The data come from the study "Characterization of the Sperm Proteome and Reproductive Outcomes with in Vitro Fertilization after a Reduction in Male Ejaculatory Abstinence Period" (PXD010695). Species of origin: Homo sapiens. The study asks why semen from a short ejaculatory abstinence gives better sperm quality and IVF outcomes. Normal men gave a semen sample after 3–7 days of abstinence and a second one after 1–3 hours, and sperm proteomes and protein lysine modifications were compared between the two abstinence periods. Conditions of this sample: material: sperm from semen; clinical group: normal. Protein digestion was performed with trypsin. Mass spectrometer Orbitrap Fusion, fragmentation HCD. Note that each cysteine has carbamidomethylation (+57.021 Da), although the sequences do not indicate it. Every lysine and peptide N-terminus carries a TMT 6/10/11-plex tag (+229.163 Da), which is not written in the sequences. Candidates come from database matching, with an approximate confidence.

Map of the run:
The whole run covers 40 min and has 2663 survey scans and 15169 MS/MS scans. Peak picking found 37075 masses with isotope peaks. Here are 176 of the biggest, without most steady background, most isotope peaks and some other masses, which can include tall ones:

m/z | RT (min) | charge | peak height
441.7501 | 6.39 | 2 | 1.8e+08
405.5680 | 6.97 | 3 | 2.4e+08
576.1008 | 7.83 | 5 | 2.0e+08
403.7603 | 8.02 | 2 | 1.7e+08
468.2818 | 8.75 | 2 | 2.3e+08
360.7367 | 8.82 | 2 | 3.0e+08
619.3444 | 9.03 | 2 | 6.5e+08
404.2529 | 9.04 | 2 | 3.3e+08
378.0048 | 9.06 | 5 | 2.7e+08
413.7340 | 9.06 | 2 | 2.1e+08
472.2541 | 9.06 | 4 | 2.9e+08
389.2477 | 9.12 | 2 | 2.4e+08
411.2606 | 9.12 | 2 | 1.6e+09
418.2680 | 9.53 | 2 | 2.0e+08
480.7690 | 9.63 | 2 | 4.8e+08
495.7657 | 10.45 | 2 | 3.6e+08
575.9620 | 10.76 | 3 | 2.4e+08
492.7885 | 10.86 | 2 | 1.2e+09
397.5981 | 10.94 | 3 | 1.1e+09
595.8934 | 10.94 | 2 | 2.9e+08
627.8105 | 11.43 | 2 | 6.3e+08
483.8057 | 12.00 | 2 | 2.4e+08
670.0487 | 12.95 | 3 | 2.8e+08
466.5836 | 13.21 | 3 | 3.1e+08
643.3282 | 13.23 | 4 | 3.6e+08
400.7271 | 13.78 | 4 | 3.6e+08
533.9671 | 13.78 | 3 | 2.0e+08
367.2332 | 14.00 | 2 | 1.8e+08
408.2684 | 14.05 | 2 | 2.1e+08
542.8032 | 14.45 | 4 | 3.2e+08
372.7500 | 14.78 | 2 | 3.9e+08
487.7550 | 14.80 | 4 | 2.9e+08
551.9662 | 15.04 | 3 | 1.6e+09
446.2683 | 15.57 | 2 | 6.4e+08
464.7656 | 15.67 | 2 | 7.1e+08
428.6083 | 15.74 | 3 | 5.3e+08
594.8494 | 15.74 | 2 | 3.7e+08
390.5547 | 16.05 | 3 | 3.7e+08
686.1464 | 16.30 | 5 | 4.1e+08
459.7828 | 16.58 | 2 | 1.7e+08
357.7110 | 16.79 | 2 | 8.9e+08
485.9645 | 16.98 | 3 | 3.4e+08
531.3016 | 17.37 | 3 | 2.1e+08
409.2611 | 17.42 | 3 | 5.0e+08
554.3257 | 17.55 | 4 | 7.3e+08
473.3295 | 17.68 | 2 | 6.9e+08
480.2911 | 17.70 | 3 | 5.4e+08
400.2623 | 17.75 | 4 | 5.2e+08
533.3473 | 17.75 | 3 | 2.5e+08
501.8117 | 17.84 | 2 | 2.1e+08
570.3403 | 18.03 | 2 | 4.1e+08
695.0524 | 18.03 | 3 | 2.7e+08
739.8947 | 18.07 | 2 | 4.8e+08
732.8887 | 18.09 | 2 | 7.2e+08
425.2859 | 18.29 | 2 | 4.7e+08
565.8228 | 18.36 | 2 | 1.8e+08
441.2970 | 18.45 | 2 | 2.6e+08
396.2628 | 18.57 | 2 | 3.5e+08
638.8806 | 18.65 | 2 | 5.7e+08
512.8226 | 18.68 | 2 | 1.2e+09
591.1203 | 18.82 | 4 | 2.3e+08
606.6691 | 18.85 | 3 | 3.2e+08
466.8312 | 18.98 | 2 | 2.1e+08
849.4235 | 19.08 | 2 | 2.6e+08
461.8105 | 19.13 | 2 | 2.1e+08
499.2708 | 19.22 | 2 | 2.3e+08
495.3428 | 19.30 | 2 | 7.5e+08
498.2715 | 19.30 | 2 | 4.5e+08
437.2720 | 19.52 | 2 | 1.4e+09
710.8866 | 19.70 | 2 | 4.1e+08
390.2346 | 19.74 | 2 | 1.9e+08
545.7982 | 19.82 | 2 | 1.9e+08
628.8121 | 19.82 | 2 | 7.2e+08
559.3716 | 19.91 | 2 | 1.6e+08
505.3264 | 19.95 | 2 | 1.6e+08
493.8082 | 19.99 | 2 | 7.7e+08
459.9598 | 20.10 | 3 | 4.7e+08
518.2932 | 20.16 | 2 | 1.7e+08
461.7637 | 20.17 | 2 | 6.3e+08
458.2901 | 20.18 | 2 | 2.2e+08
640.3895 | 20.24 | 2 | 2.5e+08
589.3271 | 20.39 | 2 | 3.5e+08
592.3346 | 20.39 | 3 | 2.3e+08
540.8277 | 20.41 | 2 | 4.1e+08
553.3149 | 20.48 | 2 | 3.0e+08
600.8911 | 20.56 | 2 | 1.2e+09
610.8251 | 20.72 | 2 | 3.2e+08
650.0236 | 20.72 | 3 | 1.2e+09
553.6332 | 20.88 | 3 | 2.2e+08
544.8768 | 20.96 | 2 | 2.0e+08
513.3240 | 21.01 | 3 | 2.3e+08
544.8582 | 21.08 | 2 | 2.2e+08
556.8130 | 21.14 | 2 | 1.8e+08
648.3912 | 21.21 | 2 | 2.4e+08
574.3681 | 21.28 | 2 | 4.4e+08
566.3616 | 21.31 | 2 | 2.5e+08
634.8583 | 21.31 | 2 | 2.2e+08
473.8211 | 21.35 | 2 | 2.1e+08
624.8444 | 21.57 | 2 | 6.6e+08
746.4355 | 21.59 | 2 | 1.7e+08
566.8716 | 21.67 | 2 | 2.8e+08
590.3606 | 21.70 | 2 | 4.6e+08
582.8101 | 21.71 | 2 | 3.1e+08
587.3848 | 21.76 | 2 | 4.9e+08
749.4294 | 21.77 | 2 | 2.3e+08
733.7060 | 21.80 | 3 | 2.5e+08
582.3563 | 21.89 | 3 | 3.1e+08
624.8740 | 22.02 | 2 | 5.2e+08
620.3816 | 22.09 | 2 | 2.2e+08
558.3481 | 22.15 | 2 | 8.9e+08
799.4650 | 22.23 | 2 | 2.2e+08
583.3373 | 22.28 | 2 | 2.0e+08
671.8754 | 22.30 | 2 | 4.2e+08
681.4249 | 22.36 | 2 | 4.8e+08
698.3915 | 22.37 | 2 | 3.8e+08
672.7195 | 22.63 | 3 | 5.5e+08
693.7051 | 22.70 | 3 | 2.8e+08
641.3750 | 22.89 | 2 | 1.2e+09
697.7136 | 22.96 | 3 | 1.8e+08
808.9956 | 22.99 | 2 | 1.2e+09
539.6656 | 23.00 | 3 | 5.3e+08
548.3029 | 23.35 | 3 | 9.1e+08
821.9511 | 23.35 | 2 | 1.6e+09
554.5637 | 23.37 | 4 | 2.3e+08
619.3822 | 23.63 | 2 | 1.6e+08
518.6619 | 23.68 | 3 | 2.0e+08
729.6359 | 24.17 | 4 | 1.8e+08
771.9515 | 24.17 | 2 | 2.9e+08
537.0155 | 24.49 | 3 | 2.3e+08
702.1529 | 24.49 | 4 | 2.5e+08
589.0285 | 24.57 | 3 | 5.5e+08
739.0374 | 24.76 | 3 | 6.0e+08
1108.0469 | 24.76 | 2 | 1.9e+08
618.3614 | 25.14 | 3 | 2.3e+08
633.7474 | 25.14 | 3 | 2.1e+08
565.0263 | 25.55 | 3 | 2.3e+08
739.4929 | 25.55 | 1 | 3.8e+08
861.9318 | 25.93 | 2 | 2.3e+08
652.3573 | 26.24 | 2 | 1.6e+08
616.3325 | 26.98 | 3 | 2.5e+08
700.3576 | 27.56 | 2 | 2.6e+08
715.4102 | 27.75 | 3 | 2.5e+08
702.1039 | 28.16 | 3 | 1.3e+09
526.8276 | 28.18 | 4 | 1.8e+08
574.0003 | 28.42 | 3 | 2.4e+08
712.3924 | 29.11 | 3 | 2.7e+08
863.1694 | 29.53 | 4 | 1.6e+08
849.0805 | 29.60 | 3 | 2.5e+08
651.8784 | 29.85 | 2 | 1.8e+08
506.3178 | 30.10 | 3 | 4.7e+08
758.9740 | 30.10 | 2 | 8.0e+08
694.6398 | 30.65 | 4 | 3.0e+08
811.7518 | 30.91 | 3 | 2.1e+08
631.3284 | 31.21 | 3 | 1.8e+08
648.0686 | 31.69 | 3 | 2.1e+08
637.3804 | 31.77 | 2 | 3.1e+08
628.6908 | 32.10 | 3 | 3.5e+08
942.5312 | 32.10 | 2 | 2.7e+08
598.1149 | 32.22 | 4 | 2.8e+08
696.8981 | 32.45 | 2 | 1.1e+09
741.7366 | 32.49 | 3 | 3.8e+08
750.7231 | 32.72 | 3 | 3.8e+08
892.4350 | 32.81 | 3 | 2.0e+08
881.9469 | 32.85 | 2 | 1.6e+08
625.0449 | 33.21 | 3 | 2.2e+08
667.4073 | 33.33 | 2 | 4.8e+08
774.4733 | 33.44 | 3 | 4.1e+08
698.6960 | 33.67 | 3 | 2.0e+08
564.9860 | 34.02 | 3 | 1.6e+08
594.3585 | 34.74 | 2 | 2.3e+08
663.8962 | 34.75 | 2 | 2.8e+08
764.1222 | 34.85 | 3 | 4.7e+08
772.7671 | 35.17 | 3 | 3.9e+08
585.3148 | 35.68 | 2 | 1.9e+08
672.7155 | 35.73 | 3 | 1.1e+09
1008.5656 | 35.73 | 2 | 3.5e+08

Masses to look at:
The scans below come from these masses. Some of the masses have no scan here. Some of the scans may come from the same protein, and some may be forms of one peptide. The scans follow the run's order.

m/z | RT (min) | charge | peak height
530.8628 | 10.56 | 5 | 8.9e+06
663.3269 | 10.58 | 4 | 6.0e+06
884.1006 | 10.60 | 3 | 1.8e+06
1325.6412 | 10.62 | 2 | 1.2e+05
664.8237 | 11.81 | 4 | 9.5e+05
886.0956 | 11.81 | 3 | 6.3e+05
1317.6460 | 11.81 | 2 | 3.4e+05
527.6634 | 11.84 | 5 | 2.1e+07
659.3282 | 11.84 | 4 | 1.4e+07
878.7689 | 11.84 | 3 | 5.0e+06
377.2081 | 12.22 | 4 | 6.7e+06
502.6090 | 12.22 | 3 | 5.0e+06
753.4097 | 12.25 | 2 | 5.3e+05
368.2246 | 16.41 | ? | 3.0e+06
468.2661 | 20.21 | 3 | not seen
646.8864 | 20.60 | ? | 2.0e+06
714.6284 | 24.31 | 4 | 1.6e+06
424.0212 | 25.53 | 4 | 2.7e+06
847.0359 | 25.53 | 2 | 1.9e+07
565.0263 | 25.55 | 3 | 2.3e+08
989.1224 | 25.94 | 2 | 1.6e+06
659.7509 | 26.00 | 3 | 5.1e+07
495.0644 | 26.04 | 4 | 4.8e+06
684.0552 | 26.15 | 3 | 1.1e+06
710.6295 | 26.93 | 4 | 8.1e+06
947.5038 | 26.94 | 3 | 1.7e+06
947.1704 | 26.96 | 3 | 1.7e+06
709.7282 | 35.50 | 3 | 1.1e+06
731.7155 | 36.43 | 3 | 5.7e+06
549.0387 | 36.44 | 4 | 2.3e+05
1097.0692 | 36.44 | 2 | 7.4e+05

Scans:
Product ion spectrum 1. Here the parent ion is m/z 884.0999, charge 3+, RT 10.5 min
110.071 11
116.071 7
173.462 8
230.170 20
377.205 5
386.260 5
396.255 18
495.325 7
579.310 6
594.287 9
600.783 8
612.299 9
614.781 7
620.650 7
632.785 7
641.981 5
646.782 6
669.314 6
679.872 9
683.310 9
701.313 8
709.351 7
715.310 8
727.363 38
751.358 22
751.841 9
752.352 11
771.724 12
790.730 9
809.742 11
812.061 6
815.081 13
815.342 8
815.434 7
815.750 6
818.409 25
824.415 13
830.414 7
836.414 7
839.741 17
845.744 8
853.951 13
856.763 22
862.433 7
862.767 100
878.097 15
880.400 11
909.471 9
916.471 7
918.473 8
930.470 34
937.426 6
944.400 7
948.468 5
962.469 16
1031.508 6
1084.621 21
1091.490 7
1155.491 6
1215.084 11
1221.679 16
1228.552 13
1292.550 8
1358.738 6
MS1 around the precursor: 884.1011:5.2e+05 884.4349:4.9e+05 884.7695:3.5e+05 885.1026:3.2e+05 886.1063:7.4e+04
Peak labels:
862.767: precursor-CH4SO+++
727.363: y8
751.358: b5-CH4SO
1084.621: y9
230.170: intact tag
1221.679: y10
962.469: b13++
878.097: precursor-H2O+++
1228.552: b10-CH4SO
853.951: y15++
880.400: b6-CH4SO
110.071: H immonium
679.872: y11++
612.299: y7-H2O
909.471: y16-H2O++
1292.550: b10
918.473: y16++
715.310: b11++
709.351: y8-H2O
1091.490: b9-CH4SO
116.071: y1
944.400: b6
1358.738: y11
1155.491: b9
646.782: b10++
579.310: b3-CH4SO
937.426: b7-CH4SO
377.205: b1
ID: M[Oxidation]HEGDEGPGHHHKPGLGEGTP
Confidence: high
Not ruled out: none close

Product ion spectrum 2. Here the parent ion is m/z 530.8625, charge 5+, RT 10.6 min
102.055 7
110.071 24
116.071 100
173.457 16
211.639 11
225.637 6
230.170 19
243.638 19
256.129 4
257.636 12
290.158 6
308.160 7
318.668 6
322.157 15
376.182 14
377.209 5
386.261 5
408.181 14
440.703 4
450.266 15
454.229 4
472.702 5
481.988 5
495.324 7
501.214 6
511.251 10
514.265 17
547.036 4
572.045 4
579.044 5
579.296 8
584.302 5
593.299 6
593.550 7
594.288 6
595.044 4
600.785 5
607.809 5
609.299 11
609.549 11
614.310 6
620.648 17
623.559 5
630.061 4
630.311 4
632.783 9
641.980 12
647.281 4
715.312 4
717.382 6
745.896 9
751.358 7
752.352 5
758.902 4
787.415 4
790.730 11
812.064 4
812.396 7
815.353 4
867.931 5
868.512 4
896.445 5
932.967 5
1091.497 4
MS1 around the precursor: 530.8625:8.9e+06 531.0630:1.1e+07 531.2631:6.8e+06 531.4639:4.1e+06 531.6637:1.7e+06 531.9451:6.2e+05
The same neutral mass as scan 1, at another charge and at about the same time. The peaks in common include scan 1's b1, b11++ and y1.
Peak labels:
116.071: y1
110.071: H immonium
230.170: intact tag
514.265: b2
322.157: b3++
450.266: b2-CH4SO
408.181: b5++
641.980: b13+++
257.636: b2++
511.251: internal PGLGEG
812.396: b19+++ 13C
102.055: E immonium
751.358: b5-CH4SO
501.214: b7++
472.702: b6++
377.209: b1
815.353: b5
454.229: internal PGLGE
630.311: y7
715.312: b11++
812.064: b19+++
1091.497: b9-CH4SO
256.129: y3-H2O
ID: M[Oxidation]HEGDEGPGHHHKPGLGEGTP
Confidence: very high
Not ruled out: none close

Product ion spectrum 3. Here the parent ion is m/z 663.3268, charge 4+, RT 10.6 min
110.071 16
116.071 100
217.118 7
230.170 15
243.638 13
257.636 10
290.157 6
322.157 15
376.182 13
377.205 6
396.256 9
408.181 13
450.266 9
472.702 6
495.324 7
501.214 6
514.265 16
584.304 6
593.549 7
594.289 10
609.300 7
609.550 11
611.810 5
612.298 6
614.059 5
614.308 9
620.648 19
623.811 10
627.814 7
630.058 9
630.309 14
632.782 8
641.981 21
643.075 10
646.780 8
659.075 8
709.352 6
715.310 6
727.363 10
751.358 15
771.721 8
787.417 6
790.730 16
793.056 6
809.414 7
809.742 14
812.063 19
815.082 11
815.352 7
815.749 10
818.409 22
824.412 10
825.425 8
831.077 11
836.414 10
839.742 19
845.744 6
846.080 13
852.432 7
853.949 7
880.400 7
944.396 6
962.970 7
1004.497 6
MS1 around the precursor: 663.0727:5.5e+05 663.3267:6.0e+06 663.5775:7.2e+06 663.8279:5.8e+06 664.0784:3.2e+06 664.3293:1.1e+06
Same neutral mass as scan 1, in a different charge state and at about the same time. Shared peaks include scan 1's b1, b6, b10++, b11++, y1, y8 and y15++.
Peak labels:
116.071: y1
641.981: b13+++
812.063: b19+++
110.071: H immonium
514.265: b2
322.157: b3++
751.358: b5-CH4SO
230.170: intact tag
630.309: y7
408.181: b5++
846.080: b20+++ 13C
727.363: y8
257.636: b2++
450.266: b2-CH4SO
646.780: b10++
659.075: precursor-NH3++++
495.324: internal HK
217.118: y2
815.352: b5
880.400: b6-CH4SO
853.949: y15++
472.702: b6++
709.352: y8-H2O
793.056: b18+++
845.744: b20+++
944.396: b6
501.214: b7++
1004.497: y18++
612.298: y7-H2O
715.310: b11++
377.205: b1
ID: M[Oxidation]HEGDEGPGHHHKPGLGEGTP
Confidence: very high
Not ruled out: none close

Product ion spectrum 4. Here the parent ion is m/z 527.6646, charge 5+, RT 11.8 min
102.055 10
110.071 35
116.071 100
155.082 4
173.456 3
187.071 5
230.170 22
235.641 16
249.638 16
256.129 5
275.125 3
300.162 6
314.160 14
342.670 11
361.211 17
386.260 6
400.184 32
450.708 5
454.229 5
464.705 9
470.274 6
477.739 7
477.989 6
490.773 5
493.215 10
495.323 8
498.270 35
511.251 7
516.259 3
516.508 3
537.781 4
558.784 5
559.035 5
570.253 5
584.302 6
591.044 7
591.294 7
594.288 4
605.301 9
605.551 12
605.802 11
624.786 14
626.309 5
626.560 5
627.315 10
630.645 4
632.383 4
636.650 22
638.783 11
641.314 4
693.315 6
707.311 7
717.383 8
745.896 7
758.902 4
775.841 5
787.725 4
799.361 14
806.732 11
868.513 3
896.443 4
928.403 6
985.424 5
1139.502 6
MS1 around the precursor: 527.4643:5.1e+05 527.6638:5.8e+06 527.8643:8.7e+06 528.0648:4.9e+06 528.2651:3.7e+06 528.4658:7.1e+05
Relative to scan 2, the neutral mass is about 15.99 Da lighter. Shared peaks include that scan's y1. Shifted by that mass, divided by the ion's charge: that scan's b1 to 361.211, b2 to 498.270, b2++ to 249.638, b3++ to 314.160, b5 to 799.361.
Peak labels:
116.071: y1
110.071: H immonium
498.270: b2
400.184: b5++
230.170: intact tag
636.650: b13+++
361.211: b1
249.638: b2++
314.160: b3++
799.361: b5
806.732: b19+++
342.670: b4++
638.783: b10++
493.215: b7++
102.055: E immonium
627.315: b3
464.705: b6++
495.323: internal HK
511.251: internal PGLGEG
707.311: b11++
1139.502: b9
928.403: b6
470.274: a2
985.424: b7
570.253: b9++
256.129: y3-H2O
775.841: b12++
187.071: internal EG
454.229: internal PGLGE
787.725: b18+++
632.383: internal HHK
155.082: internal GP
275.125: internal HH
ID: MHEGDEGPGHHHKPGLGEGTP
Confidence: very high
Not ruled out: none close

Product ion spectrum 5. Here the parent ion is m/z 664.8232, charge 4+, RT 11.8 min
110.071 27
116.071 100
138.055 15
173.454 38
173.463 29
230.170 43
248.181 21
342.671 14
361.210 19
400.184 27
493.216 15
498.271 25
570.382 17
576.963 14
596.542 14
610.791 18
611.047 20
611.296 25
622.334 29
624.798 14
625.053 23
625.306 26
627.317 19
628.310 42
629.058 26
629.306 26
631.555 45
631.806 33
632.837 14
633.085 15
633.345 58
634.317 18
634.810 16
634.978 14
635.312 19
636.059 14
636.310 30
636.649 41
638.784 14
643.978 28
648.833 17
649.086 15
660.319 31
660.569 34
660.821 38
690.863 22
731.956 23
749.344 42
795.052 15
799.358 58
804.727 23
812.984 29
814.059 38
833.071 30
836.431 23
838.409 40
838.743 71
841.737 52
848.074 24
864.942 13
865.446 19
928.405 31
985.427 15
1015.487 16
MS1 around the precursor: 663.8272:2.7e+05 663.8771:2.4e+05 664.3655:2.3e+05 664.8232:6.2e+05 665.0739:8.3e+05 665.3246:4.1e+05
Against scan 4, the neutral mass is about 21.98 Da heavier. Recurring here: that scan's b5, b5++, b6, b7, b7++, b10++, b13+++ and y1. Moved by the same mass, divided by the ion's charge: scan 4's b18+++ to 795.052, b19+++ to 814.059.
Peak labels:
116.071: y1
799.358: b5
230.170: intact tag
749.344: y8
636.649: b13+++
660.821: precursor-NH3++++ 13C
814.059: b19+++
660.569: precursor-NH3++++
928.405: b6
660.319: precursor-H2O++++
622.334: y10++
110.071: H immonium
400.184: b5++
498.271: b2
836.431: y14++
690.863: y11++
361.210: b1
627.317: b3
865.446: y15++ 13C
1015.487: y18++
493.216: b7++
795.052: b18+++
985.427: b7
342.671: b4++
638.784: b10++
576.963: y15+++
864.942: y15++
ID: MHEGDEGPGHHHKPGLGEGTP and a sodium ion in place of a proton (+21.982 Da), position not fixed by the fragments
Confidence: high
Not ruled out: none close

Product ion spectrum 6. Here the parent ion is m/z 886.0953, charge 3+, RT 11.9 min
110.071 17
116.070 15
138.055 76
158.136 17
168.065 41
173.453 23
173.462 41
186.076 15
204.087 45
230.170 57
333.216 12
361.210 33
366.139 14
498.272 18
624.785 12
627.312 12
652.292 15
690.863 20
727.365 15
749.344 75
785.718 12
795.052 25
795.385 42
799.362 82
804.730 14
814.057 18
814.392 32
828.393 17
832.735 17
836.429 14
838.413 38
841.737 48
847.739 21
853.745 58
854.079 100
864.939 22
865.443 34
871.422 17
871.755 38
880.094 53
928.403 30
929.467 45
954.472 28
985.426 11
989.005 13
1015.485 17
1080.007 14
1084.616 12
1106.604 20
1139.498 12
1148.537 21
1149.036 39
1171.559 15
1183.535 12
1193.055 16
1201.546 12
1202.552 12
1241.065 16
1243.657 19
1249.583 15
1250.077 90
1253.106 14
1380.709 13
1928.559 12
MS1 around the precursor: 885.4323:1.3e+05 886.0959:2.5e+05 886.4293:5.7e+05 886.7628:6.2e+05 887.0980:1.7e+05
Same neutral mass as scan 5, in a different charge state and at about the same time. The peaks in common include that scan's b6, b7, y1, y8, y11++, y14++, y15++ and y18++.
Peak labels:
799.362: b5
749.344: y8
230.170: intact tag
880.094: precursor-H2O+++
929.467: y16++
1149.036: y20++ 13C
865.443: y15++ 13C
361.210: b1
928.403: b6
954.472: b13++
864.939: y15++
1148.537: y20++
690.863: y11++
1106.604: y9
1243.657: y10
498.272: b2
110.071: H immonium
1015.485: y18++
116.070: y1
652.292: y7
836.429: y14++
1080.007: y19++
1380.709: y11
333.216: a1
627.312: b3
1139.498: b9
985.426: b7
ID: MHEGDEGPGHHHKPGLGEGTP plus a sodium ion in place of a proton (+21.982 Da), site not determined
Confidence: high
Not ruled out: none close

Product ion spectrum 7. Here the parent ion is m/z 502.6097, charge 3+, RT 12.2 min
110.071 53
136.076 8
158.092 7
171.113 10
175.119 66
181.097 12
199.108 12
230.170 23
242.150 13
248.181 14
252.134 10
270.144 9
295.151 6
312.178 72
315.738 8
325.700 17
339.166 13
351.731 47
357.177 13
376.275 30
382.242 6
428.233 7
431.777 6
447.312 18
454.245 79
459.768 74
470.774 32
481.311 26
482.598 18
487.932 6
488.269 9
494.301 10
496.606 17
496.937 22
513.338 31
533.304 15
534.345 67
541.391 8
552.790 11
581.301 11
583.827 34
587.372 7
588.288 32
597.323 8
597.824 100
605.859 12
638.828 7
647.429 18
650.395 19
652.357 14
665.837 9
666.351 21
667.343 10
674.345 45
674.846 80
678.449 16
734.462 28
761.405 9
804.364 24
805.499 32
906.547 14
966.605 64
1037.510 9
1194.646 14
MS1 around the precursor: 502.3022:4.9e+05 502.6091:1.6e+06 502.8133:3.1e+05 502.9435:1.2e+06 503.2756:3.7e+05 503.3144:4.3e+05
Peak labels:
597.824: b6++
459.768: b4++
312.178: y2
175.119: y1
110.071: H immonium
351.731: b2++
588.288: y4
804.364: y6
230.170: intact tag
496.937: precursor-NH3+++
666.351: b7++
496.606: precursor-H2O+++
533.304: b5++
1194.646: b6
158.092: y1-NH3
295.151: y2-NH3
ID: KDTDFEHR
Confidence: very high
Not ruled out: none close

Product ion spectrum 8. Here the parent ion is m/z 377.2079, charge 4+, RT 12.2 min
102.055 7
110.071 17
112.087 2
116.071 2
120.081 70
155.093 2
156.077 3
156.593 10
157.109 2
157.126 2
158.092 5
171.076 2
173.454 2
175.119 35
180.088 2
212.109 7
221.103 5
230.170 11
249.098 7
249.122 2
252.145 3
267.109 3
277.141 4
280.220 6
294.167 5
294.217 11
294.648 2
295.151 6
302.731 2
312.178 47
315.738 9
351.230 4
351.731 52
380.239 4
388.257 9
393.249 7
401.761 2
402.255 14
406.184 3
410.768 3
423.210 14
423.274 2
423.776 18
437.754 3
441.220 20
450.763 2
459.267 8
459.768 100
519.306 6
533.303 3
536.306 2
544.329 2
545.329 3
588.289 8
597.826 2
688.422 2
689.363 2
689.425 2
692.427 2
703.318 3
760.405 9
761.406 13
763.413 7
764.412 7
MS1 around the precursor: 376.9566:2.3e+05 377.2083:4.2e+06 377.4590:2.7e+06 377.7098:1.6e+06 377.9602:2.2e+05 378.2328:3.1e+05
Same neutral mass as scan 7, at another charge and at about the same time. The peaks in common include that scan's b2++, b4++, b5++, b6++, y1, y2 and y4.
Peak labels:
459.768: b4++
120.081: F immonium
351.731: b2++
312.178: y2
175.119: y1
441.220: y3
110.071: H immonium
423.210: y3-H2O
402.255: b3++
294.217: b1++
230.170: intact tag
156.593: y2++
588.289: y4
249.098: internal EH-H2O
102.055: E immonium
393.249: b3-H2O++
212.109: y3-H2O++
295.151: y2-NH3
294.167: y2-H2O
158.092: y1-NH3
267.109: internal EH
533.303: b5++
703.318: y5
294.648: y4++
112.087: R-NH3 immonium
450.763: b4-H2O++
597.826: b6++
157.109: y1-H2O
ID: KDTDFEHR
Confidence: very high
Not ruled out: none close

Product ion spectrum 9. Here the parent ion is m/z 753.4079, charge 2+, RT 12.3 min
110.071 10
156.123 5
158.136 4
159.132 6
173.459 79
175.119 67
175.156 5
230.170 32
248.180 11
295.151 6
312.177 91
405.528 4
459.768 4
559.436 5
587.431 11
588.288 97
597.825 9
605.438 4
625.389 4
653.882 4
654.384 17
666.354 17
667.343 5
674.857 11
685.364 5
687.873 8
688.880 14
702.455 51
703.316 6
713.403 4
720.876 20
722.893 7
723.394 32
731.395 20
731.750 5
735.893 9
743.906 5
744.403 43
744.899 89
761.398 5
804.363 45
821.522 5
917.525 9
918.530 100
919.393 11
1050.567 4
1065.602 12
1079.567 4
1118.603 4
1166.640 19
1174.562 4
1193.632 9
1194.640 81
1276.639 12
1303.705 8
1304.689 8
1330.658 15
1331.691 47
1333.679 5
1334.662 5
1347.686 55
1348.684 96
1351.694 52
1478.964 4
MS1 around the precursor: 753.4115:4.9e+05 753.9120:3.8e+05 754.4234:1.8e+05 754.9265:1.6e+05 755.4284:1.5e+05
Same neutral mass as scan 8, at another charge and at about the same time. The peaks in common include scan 8's b4++, b6++, y1, y2, y4 and y5.
Peak labels:
918.530: b4
588.288: y4
312.177: y2
744.899: precursor-NH3++
1194.640: b6
175.119: y1
702.455: b2
1331.691: b7
804.363: y6
744.403: precursor-H2O++
230.170: intact tag
1166.640: a6
666.354: b7++
1065.602: b5
919.393: y7
587.431: b1
110.071: H immonium
597.825: b6++
1303.705: a7
295.151: y2-NH3
703.316: y5
559.436: a1
459.768: b4++
ID: KDTDFEHR
Confidence: very high
Not ruled out: none close

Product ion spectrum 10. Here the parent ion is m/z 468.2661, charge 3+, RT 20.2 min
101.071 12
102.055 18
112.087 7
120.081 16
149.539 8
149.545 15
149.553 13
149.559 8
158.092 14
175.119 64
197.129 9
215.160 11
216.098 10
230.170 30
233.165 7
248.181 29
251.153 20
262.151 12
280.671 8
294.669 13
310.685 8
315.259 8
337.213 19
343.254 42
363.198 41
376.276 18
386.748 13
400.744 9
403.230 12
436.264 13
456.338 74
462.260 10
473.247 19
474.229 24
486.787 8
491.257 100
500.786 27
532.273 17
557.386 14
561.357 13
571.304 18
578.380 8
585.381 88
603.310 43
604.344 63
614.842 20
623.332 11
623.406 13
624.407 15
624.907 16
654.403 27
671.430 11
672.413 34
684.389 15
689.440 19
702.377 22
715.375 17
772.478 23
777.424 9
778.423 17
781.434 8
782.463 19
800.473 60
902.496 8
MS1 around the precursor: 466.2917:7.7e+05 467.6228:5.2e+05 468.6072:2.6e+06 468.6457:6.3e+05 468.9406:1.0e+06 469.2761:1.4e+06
Peak labels:
175.119: y1
603.310: y5
230.170: intact tag
500.786: b7++
702.377: y6
614.842: b9++
251.153: b2++
571.304: b3-NH3
102.055: E immonium
532.273: y4
684.389: b4-NH3
158.092: y1-NH3
294.669: b3++
436.264: b6++
403.230: y3
462.260: precursor-H2O+++
400.744: b5++
902.496: y8
112.087: R-NH3 immonium
ID: RDSIVAELDR
Confidence: very high
Not ruled out: none close

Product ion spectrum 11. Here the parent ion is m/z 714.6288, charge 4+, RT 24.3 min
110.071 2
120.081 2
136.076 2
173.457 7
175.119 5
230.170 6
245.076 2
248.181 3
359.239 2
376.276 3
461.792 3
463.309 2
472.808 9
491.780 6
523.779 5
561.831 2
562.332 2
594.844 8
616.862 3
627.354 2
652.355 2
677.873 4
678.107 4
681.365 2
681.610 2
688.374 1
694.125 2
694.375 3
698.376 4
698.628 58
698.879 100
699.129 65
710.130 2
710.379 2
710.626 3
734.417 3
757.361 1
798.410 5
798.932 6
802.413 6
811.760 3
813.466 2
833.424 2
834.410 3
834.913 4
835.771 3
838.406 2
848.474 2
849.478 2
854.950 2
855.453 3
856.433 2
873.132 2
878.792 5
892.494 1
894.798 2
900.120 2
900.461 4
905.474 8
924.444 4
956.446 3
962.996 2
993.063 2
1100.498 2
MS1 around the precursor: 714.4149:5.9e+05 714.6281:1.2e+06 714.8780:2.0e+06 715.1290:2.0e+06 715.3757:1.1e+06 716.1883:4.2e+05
Peak labels:
698.879: precursor-CH4SO++++ 13C
699.129: precursor-CH4SO++++ 13C2
698.628: precursor-CH4SO++++
472.808: y6++
594.844: y8++
905.474: y13++
230.170: intact tag
798.410: y11++
175.119: y1
523.779: b7++
834.913: b12++ 13C
834.410: b12++
710.626: precursor-H2O++++ 13C2
956.446: b14++
855.453: y12++ 13C
710.379: precursor-H2O++++ 13C
854.950: y12++
652.355: y9++
710.130: precursor-H2O++++
359.239: y3
962.996: y14++
136.076: Y immonium
ID: LGLM[Oxidation]RDDTIYEDEDVKEAIR
Confidence: high
Not ruled out: none close

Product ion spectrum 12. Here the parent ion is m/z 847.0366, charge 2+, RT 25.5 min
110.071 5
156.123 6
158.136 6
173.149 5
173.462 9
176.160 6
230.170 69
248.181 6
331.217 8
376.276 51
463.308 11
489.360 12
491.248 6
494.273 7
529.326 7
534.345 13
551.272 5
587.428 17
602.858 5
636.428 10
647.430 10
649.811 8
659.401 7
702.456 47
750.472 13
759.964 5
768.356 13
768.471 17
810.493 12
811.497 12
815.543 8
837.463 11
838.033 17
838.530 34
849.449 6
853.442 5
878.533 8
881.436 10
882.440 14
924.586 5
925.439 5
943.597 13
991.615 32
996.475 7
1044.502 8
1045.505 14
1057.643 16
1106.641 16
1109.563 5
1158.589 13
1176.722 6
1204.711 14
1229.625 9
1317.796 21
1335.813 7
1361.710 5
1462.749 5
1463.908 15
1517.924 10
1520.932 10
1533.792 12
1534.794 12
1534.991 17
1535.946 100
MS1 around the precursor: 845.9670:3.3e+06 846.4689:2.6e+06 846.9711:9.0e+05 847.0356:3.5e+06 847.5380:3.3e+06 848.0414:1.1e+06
Peak labels:
230.170: intact tag
376.276: y1
702.456: b2
838.530: precursor-NH3++
991.615: y6
1317.796: b7
838.033: precursor-H2O++
587.428: b1
1106.641: y7
1057.643: b5
1204.711: b6
750.472: y4
943.597: b4
489.360: y2
636.428: y3
815.543: b3
878.533: y5
529.326: b5++
659.401: b7++
1176.722: a6
602.858: b6++
ID: KDLQNFLK
Confidence: very high
Not ruled out: none close
Likely co-fragmented peptide: TCYNIYLASK, 2+, precursor 845.97. Ions: y2 463.308, b2 491.248, y3 534.345, y4 647.430, b4 768.356, y5 810.493, b5 881.436, b6 1044.502

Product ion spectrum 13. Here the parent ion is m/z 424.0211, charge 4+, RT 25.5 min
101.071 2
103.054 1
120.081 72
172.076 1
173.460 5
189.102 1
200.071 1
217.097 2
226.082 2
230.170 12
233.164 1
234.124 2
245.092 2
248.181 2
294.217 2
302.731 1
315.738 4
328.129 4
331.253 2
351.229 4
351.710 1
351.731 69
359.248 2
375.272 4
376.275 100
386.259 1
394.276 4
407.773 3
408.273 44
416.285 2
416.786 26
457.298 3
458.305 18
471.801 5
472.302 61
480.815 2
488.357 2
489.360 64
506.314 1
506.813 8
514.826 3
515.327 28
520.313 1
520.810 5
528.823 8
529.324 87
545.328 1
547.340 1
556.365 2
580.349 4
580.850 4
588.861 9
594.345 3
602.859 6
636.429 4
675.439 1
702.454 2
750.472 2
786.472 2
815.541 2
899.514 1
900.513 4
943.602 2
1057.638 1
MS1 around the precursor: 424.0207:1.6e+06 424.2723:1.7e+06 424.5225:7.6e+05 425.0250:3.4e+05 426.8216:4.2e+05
Same neutral mass as scan 12, in a different charge state and at about the same time. Shared peaks include scan 12's b4, b5, b5++, b6++, y1, y2, y3 and y4.
Peak labels:
376.275: y1
529.324: b5++
120.081: F immonium
351.731: b2++
489.360: y2
472.302: b4++
408.273: b3++
230.170: intact tag
602.859: b6++
520.810: b5-NH3++
636.429: y3
594.345: b6-NH3++
101.071: Q immonium
815.541: b3
294.217: b1++
702.454: b2
359.248: y1-NH3
750.472: y4
943.602: b4
520.313: b5-H2O++
1057.638: b5
ID: KDLQNFLK
Confidence: very high
Not ruled out: none close

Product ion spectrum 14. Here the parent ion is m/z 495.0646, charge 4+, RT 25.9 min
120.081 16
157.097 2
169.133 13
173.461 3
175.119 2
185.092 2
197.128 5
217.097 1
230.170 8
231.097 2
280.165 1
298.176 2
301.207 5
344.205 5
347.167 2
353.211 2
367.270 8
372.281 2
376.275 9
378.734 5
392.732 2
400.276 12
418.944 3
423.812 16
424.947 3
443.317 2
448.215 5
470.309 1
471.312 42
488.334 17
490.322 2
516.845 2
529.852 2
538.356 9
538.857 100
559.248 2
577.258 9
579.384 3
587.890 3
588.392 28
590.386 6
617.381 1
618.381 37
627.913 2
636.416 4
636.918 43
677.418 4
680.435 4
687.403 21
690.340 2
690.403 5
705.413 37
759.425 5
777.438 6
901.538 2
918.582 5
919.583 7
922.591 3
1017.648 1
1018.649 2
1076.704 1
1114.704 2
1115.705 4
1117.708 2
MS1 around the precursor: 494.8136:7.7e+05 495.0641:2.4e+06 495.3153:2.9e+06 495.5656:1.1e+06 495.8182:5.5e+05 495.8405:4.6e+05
Peak labels:
538.857: y5++
636.918: y7++
471.312: b3
618.381: b4
705.413: b5
588.392: y6++
687.403: b5-H2O
488.334: y4++
423.812: y3++
120.081: F immonium
169.133: internal PV-CO
400.276: b2
376.275: y1
230.170: intact tag
367.270: y2++
590.386: a4
197.128: internal PV
301.207: b1
680.435: y8++
677.418: a5
424.947: y7+++
579.384: y6-H2O++
529.852: y5-H2O++
627.913: y7-H2O++
443.317: a3
372.281: a2
185.092: internal SP
901.538: b7
157.097: internal SP-CO
231.097: internal TE
298.176: internal PVT
1076.704: y5
280.165: internal PVT-H2O
ID: AVAFSPVTELKK
Confidence: very high
Not ruled out: none close

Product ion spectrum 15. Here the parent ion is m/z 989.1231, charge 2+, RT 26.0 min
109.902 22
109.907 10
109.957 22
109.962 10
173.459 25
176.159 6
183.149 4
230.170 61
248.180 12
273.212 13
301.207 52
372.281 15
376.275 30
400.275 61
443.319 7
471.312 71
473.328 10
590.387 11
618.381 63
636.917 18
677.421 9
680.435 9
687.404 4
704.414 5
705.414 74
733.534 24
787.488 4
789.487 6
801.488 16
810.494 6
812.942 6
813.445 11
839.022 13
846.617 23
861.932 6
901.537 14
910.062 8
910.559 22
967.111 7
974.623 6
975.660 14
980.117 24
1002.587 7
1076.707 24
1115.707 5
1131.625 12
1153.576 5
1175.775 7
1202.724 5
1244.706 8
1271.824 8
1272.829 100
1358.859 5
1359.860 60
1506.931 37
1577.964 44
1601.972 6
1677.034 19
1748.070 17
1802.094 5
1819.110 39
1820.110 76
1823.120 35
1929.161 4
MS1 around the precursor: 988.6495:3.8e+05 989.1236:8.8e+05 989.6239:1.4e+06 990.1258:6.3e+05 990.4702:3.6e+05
The same neutral mass as scan 14, at another charge and at about the same time. Shared peaks include that scan's b3, b4, b5, b7, y1, y5, y7++ and y8++.
Peak labels:
1272.829: y7
705.414: b5
471.312: b3
618.381: b4
230.170: intact tag
400.275: b2
1359.860: y8
301.207: b1
1577.964: y10
1506.931: y9
376.275: y1
980.117: precursor-H2O++
1076.707: y5
733.534: y2
846.617: y3
1677.034: y11
636.917: y7++
801.488: b11++
372.281: a2
975.660: y4
901.537: b7
839.022: y11++
273.212: a1
1131.625: b9
590.387: a4
677.421: a5
680.435: y8++
1244.706: b10
1002.587: b8
1175.775: y6
443.319: a3
1601.972: b11
789.487: y10++
687.404: b5-H2O
ID: AVAFSPVTELKK
Confidence: very high
Not ruled out: none close

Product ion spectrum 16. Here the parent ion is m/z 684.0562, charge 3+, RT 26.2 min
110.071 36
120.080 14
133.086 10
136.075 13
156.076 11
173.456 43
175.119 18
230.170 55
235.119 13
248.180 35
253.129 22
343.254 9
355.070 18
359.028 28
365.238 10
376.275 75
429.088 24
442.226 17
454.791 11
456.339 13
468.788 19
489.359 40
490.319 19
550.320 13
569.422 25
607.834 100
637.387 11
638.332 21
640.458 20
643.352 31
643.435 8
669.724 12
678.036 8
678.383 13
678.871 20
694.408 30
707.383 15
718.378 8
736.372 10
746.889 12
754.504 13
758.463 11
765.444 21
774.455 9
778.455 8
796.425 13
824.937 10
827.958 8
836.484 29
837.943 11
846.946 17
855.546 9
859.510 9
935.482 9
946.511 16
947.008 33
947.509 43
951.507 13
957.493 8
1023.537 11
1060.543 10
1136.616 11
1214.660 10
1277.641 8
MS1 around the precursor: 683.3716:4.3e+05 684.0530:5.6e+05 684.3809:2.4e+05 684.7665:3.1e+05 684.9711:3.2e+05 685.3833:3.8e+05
Peak labels:
607.834: b5++
376.275: y1
230.170: intact tag
643.352: b6++
694.408: y4
836.484: y6
765.444: y5
678.871: b7++
468.788: b3++
490.319: y2
707.383: b8++
120.080: F immonium
136.075: Y immonium
951.507: y7
550.320: b4++
637.387: y3
837.943: b10++
1214.660: b5
1277.641: y9
ID: KWYYN[Deamidated]AAGFNK
Confidence: high
Not ruled out: none close

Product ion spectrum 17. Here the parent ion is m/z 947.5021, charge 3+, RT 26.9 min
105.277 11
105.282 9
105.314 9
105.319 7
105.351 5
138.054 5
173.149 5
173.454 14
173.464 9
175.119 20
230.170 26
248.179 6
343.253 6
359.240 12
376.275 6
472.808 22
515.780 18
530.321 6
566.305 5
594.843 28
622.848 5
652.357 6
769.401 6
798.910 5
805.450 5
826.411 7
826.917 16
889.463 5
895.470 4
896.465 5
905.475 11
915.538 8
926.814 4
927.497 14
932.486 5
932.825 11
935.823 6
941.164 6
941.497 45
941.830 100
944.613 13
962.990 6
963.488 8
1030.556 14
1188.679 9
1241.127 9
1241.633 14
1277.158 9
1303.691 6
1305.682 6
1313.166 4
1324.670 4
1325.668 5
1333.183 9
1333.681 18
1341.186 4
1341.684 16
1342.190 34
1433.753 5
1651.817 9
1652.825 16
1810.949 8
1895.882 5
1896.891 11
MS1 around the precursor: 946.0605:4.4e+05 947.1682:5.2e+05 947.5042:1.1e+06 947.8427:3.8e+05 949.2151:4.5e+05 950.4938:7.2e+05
Peak labels:
941.830: precursor-NH3+++ 13C
941.497: precursor-NH3+++
594.843: y8++
230.170: intact tag
472.808: y6++
175.119: y1
515.780: b7++
1333.681: b19++ 13C
1652.825: b12 13C
826.917: b12++ 13C
1241.633: b17++ 13C
1030.556: b7
944.613: y6
359.240: y3
905.475: y13++
1896.891: b14 13C
1651.817: b12
1188.679: y8
1333.183: b19++
1241.127: b17++
963.488: y14++ 13C
826.411: b12++
530.321: y7++
343.253: b1
962.990: y14++
941.164: precursor-H2O+++
652.357: y9++
896.465: y13-H2O++
622.848: b9++
1895.882: b14
566.305: b8++
1324.670: b19-NH3++
ID: LGLMRDDTIYEDEDVKEAIR picked at isotope +1
Confidence: very high
Not ruled out: none close

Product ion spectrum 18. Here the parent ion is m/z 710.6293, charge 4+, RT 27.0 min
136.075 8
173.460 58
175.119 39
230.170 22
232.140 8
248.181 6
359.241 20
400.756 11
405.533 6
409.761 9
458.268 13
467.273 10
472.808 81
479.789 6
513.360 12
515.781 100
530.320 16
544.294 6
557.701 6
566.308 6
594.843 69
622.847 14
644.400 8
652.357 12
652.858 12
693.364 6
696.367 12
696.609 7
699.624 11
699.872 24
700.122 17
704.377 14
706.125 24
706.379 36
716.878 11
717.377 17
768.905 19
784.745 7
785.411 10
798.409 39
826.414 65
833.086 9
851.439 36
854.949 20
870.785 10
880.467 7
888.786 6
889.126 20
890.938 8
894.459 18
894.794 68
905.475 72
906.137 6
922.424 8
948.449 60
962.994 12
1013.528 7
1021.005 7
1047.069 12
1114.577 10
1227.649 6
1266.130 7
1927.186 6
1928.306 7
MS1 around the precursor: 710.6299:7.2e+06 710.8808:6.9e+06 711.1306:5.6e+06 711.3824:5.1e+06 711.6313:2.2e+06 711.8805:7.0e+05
Against scan 11, this peptide measures about 16.00 Da lighter. Shared peaks include that scan's y3, y6++, y8++, y9++, y11++, y12++, y13++ and y14++. Shifted by that mass, divided by the ion's charge: that scan's b7++ to 515.781, b12++ to 826.414, b14++ to 948.449.
Peak labels:
515.781: b7++
472.808: y6++
905.475: y13++
594.843: y8++
826.414: b12++
948.449: b14++
798.409: y11++
175.119: y1
851.439: b18+++
706.379: precursor-NH3++++
706.125: precursor-H2O++++
230.170: intact tag
359.241: y3
854.949: y12++
889.126: b19+++
768.905: b11++
717.377: y10++ 13C
530.320: y7++
704.377: b10++
622.847: b9++
458.268: b6++
513.360: b3
652.858: y9++ 13C
962.994: y14++
652.357: y9++
716.878: y10++
400.756: b5++
1114.577: b8-NH3
833.086: y19+++
136.075: Y immonium
644.400: b4
890.938: b13++
784.745: b16+++
1013.528: b7-NH3
566.308: b8++
ID: LGLMRDDTIYEDEDVKEAIR
Confidence: very high
Not ruled out: none close

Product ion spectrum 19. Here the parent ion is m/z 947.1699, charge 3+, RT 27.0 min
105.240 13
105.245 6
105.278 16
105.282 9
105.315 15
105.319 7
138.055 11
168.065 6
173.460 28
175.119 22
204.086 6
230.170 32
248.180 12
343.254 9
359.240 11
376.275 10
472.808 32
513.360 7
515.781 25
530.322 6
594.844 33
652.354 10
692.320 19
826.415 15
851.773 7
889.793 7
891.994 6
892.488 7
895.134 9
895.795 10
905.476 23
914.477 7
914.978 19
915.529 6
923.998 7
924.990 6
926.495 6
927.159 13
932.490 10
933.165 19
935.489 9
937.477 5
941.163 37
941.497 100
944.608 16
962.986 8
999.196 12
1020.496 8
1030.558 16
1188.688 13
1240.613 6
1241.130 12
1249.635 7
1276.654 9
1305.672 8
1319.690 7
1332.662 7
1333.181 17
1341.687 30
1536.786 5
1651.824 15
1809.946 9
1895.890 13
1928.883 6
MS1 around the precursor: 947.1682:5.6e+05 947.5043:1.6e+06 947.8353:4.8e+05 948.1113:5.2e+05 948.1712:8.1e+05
Same neutral mass as scan 18, in a different charge state and at about the same time. The peaks in common include that scan's y1, y3, y6++, y7++, y8++, y9++, y13++ and y14++.
Peak labels:
941.497: precursor-NH3+++
941.163: precursor-H2O+++
594.844: y8++
230.170: intact tag
472.808: y6++
515.781: b7++
905.476: y13++
175.119: y1
1030.558: b7
944.608: y6
826.415: b12++
1651.824: b12
1895.890: b14
1188.688: y8
1241.130: b17++
359.240: y3
652.354: y9++
1276.654: b18++
1809.946: y13
343.254: b1
962.986: y14++
1020.496: y15++
513.360: b3
1240.613: y19-NH3++
530.322: y7++
915.529: b6
1536.786: b11
ID: LGLMRDDTIYEDEDVKEAIR
Confidence: very high
Not ruled out: none close

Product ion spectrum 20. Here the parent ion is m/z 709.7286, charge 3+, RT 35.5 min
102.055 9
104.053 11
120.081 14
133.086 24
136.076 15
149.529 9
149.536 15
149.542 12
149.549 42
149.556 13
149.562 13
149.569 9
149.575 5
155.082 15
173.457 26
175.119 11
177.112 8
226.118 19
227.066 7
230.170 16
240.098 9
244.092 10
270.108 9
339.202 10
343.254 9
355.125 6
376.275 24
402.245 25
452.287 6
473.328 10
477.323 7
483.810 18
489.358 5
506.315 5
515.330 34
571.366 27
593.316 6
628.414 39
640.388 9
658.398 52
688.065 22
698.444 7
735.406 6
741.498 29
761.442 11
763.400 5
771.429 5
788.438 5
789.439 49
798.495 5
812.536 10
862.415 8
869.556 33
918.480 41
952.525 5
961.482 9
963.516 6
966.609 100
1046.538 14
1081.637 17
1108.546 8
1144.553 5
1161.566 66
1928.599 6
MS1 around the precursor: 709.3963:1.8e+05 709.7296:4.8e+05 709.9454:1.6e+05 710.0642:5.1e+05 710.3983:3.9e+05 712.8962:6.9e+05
Peak labels:
966.609: y10
1161.566: b8
658.398: b4
789.439: b5
918.480: b6
628.414: y6
515.330: y5
869.556: y9
741.498: y7
571.366: b3
402.245: y4
226.118: internal PGA
483.810: y10++
1081.637: y11
230.170: intact tag
155.082: internal PG
1046.538: b7
761.442: a5
104.053: M immonium
175.119: y1
339.202: internal PGAL
244.092: internal QD
812.536: y8
270.108: internal DPG
640.388: b4-H2O
343.254: b1
102.055: E immonium
452.287: internal PGALL
771.429: b5-H2O
ID: LLDSMEQDPGALLLGAVR
Confidence: very high
Not ruled out: none close

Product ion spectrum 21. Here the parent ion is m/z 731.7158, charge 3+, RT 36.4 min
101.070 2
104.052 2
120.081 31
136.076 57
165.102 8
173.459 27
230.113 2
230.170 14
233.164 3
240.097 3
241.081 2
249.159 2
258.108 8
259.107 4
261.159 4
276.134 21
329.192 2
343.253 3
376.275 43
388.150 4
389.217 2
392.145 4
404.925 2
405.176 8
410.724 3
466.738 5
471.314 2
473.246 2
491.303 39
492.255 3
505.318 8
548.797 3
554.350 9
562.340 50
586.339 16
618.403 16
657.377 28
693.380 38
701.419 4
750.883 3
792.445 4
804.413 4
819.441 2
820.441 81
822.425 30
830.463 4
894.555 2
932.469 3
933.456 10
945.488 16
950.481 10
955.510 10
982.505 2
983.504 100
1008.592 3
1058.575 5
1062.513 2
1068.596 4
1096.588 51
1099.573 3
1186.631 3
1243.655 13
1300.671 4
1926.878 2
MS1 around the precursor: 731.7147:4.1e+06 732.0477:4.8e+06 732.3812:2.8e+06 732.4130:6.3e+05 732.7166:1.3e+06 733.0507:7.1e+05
Peak labels:
983.504: b6
820.441: b5
136.076: Y immonium
1096.588: b7
562.340: y3
376.275: y1
491.303: y2
693.380: y4
120.081: F immonium
822.425: y5
657.377: b4
276.134: internal FQ
586.339: b3
230.170: intact tag
1243.655: b8
933.456: y6-NH3
950.481: y6
955.510: a6
258.108: internal QE
405.176: internal FQE
466.738: y6-H2O++
792.445: a5
1068.596: a7
261.159: internal IF
240.097: internal QE-H2O
343.253: b1
233.164: internal IF-CO
932.469: y6-H2O
389.217: internal IFQ
471.314: b2
101.070: Q immonium
230.113: internal QE-CO
104.052: M immonium
ID: LQDAYYIFQEMADK
Confidence: very high
Not ruled out: none close

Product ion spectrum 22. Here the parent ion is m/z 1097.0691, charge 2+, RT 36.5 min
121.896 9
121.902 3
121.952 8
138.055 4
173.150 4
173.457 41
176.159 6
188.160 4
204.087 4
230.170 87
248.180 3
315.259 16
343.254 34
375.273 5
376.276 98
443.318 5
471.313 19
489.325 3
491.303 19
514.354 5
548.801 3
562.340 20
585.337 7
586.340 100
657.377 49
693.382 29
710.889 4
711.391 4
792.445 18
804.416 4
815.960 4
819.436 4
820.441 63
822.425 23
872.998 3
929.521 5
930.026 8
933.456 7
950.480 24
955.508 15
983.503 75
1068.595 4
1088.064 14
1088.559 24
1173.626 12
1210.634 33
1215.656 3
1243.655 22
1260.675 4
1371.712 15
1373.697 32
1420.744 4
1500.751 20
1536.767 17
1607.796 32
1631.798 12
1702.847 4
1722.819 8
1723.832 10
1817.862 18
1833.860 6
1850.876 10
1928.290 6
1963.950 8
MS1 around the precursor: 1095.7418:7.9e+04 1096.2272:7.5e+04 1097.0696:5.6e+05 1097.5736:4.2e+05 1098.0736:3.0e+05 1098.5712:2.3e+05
The same neutral mass as scan 21, at another charge and at about the same time. The peaks in common include scan 21's b6, b8, y1, y2, y3, y4, y5 and y6.
Peak labels:
586.340: b3
376.276: y1
230.170: intact tag
983.503: b6
820.441: b5
657.377: b4
343.254: b1
1210.634: y8
1607.796: y11
1373.697: y9
693.382: y4
950.480: y6
1088.559: precursor-NH3++
822.425: y5
1243.655: b8
562.340: y3
1500.751: b10
491.303: y2
471.313: b2
792.445: a5
1817.862: b13
1536.767: y10
315.259: a1
1371.712: b9
955.508: a6
1088.064: precursor-H2O++
1631.798: b11
1723.832: y12 13C
1850.876: y13
1722.819: y12
933.456: y6-NH3
1833.860: y13-NH3
443.318: a2
1702.847: b12
1215.656: a8
ID: LQDAYYIFQEMADK
Confidence: very high
Not ruled out: none close

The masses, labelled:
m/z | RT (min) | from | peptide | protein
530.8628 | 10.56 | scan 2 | M[Oxidation]HEGDEGPGHHHKPGLGEGTP | S100A9
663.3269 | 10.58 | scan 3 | M[Oxidation]HEGDEGPGHHHKPGLGEGTP | S100A9
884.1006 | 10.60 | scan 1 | M[Oxidation]HEGDEGPGHHHKPGLGEGTP | S100A9
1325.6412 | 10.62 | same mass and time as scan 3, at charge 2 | M[Oxidation]HEGDEGPGHHHKPGLGEGTP | S100A9
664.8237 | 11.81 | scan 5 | MHEGDEGPGHHHKPGLGEGTP plus a sodium ion in place of a proton (+21.982 Da), site not determined | S100A9
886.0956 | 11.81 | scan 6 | MHEGDEGPGHHHKPGLGEGTP with a sodium ion in place of a proton (+21.982 Da) (unlocalised) | S100A9
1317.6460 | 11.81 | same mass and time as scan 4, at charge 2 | MHEGDEGPGHHHKPGLGEGTP | S100A9
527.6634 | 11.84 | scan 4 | MHEGDEGPGHHHKPGLGEGTP | S100A9
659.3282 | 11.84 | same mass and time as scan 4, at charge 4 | MHEGDEGPGHHHKPGLGEGTP | S100A9
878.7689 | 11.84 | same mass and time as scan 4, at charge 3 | MHEGDEGPGHHHKPGLGEGTP | S100A9
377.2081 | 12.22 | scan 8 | KDTDFEHR | PFKL
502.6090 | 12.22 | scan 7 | KDTDFEHR | PFKL
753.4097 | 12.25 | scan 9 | KDTDFEHR | PFKL
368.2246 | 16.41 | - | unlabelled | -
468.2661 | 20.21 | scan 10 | RDSIVAELDR | COPE
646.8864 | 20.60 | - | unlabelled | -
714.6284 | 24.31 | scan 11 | LGLM[Oxidation]RDDTIYEDEDVKEAIR | UQCRB
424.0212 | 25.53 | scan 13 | KDLQNFLK | S100A9
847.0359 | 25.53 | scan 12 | KDLQNFLK | S100A9
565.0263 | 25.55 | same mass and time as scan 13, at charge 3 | KDLQNFLK | S100A9
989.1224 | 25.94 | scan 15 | AVAFSPVTELKK | PFKL
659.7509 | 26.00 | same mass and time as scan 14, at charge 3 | AVAFSPVTELKK | PFKL
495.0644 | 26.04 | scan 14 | AVAFSPVTELKK | PFKL
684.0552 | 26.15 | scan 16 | KWYYN[Deamidated]AAGFNK | UQCRB
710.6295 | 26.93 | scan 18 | LGLMRDDTIYEDEDVKEAIR | UQCRB
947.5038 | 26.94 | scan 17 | LGLMRDDTIYEDEDVKEAIR picked at isotope +1 | UQCRB
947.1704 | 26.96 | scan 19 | LGLMRDDTIYEDEDVKEAIR | UQCRB
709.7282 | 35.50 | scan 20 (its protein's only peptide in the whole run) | LLDSMEQDPGALLLGAVR | MON1B (rests on one peptide)
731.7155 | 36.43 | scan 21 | LQDAYYIFQEMADK | COPE
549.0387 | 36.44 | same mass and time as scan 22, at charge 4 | LQDAYYIFQEMADK | COPE
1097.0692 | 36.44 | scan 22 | LQDAYYIFQEMADK | COPE

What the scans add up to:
- Scans 1, 2, 3, 4, 5, 6, 12 and 13: 2 peptides of Protein S100-A9 (S100A9, P06702). These scans cover residues 43-50 and 94-114 of its 114 residues.
- Scans 7, 8, 9, 14 and 15: 2 peptides of ATP-dependent 6-phosphofructokinase, liver type (PFKL, P17858). These scans cover residues 716-734 of its 780 residues.
- Scans 10, 21 and 22: 2 peptides of Coatomer subunit epsilon (COPE, O14579). These scans cover residues 97-106 and 198-211 of its 308 residues.
- Scans 11, 16, 17, 18 and 19: 2 peptides of Cytochrome b-c1 complex subunit 7 (UQCRB, P14927). These scans cover residues 19-49 of its 111 residues.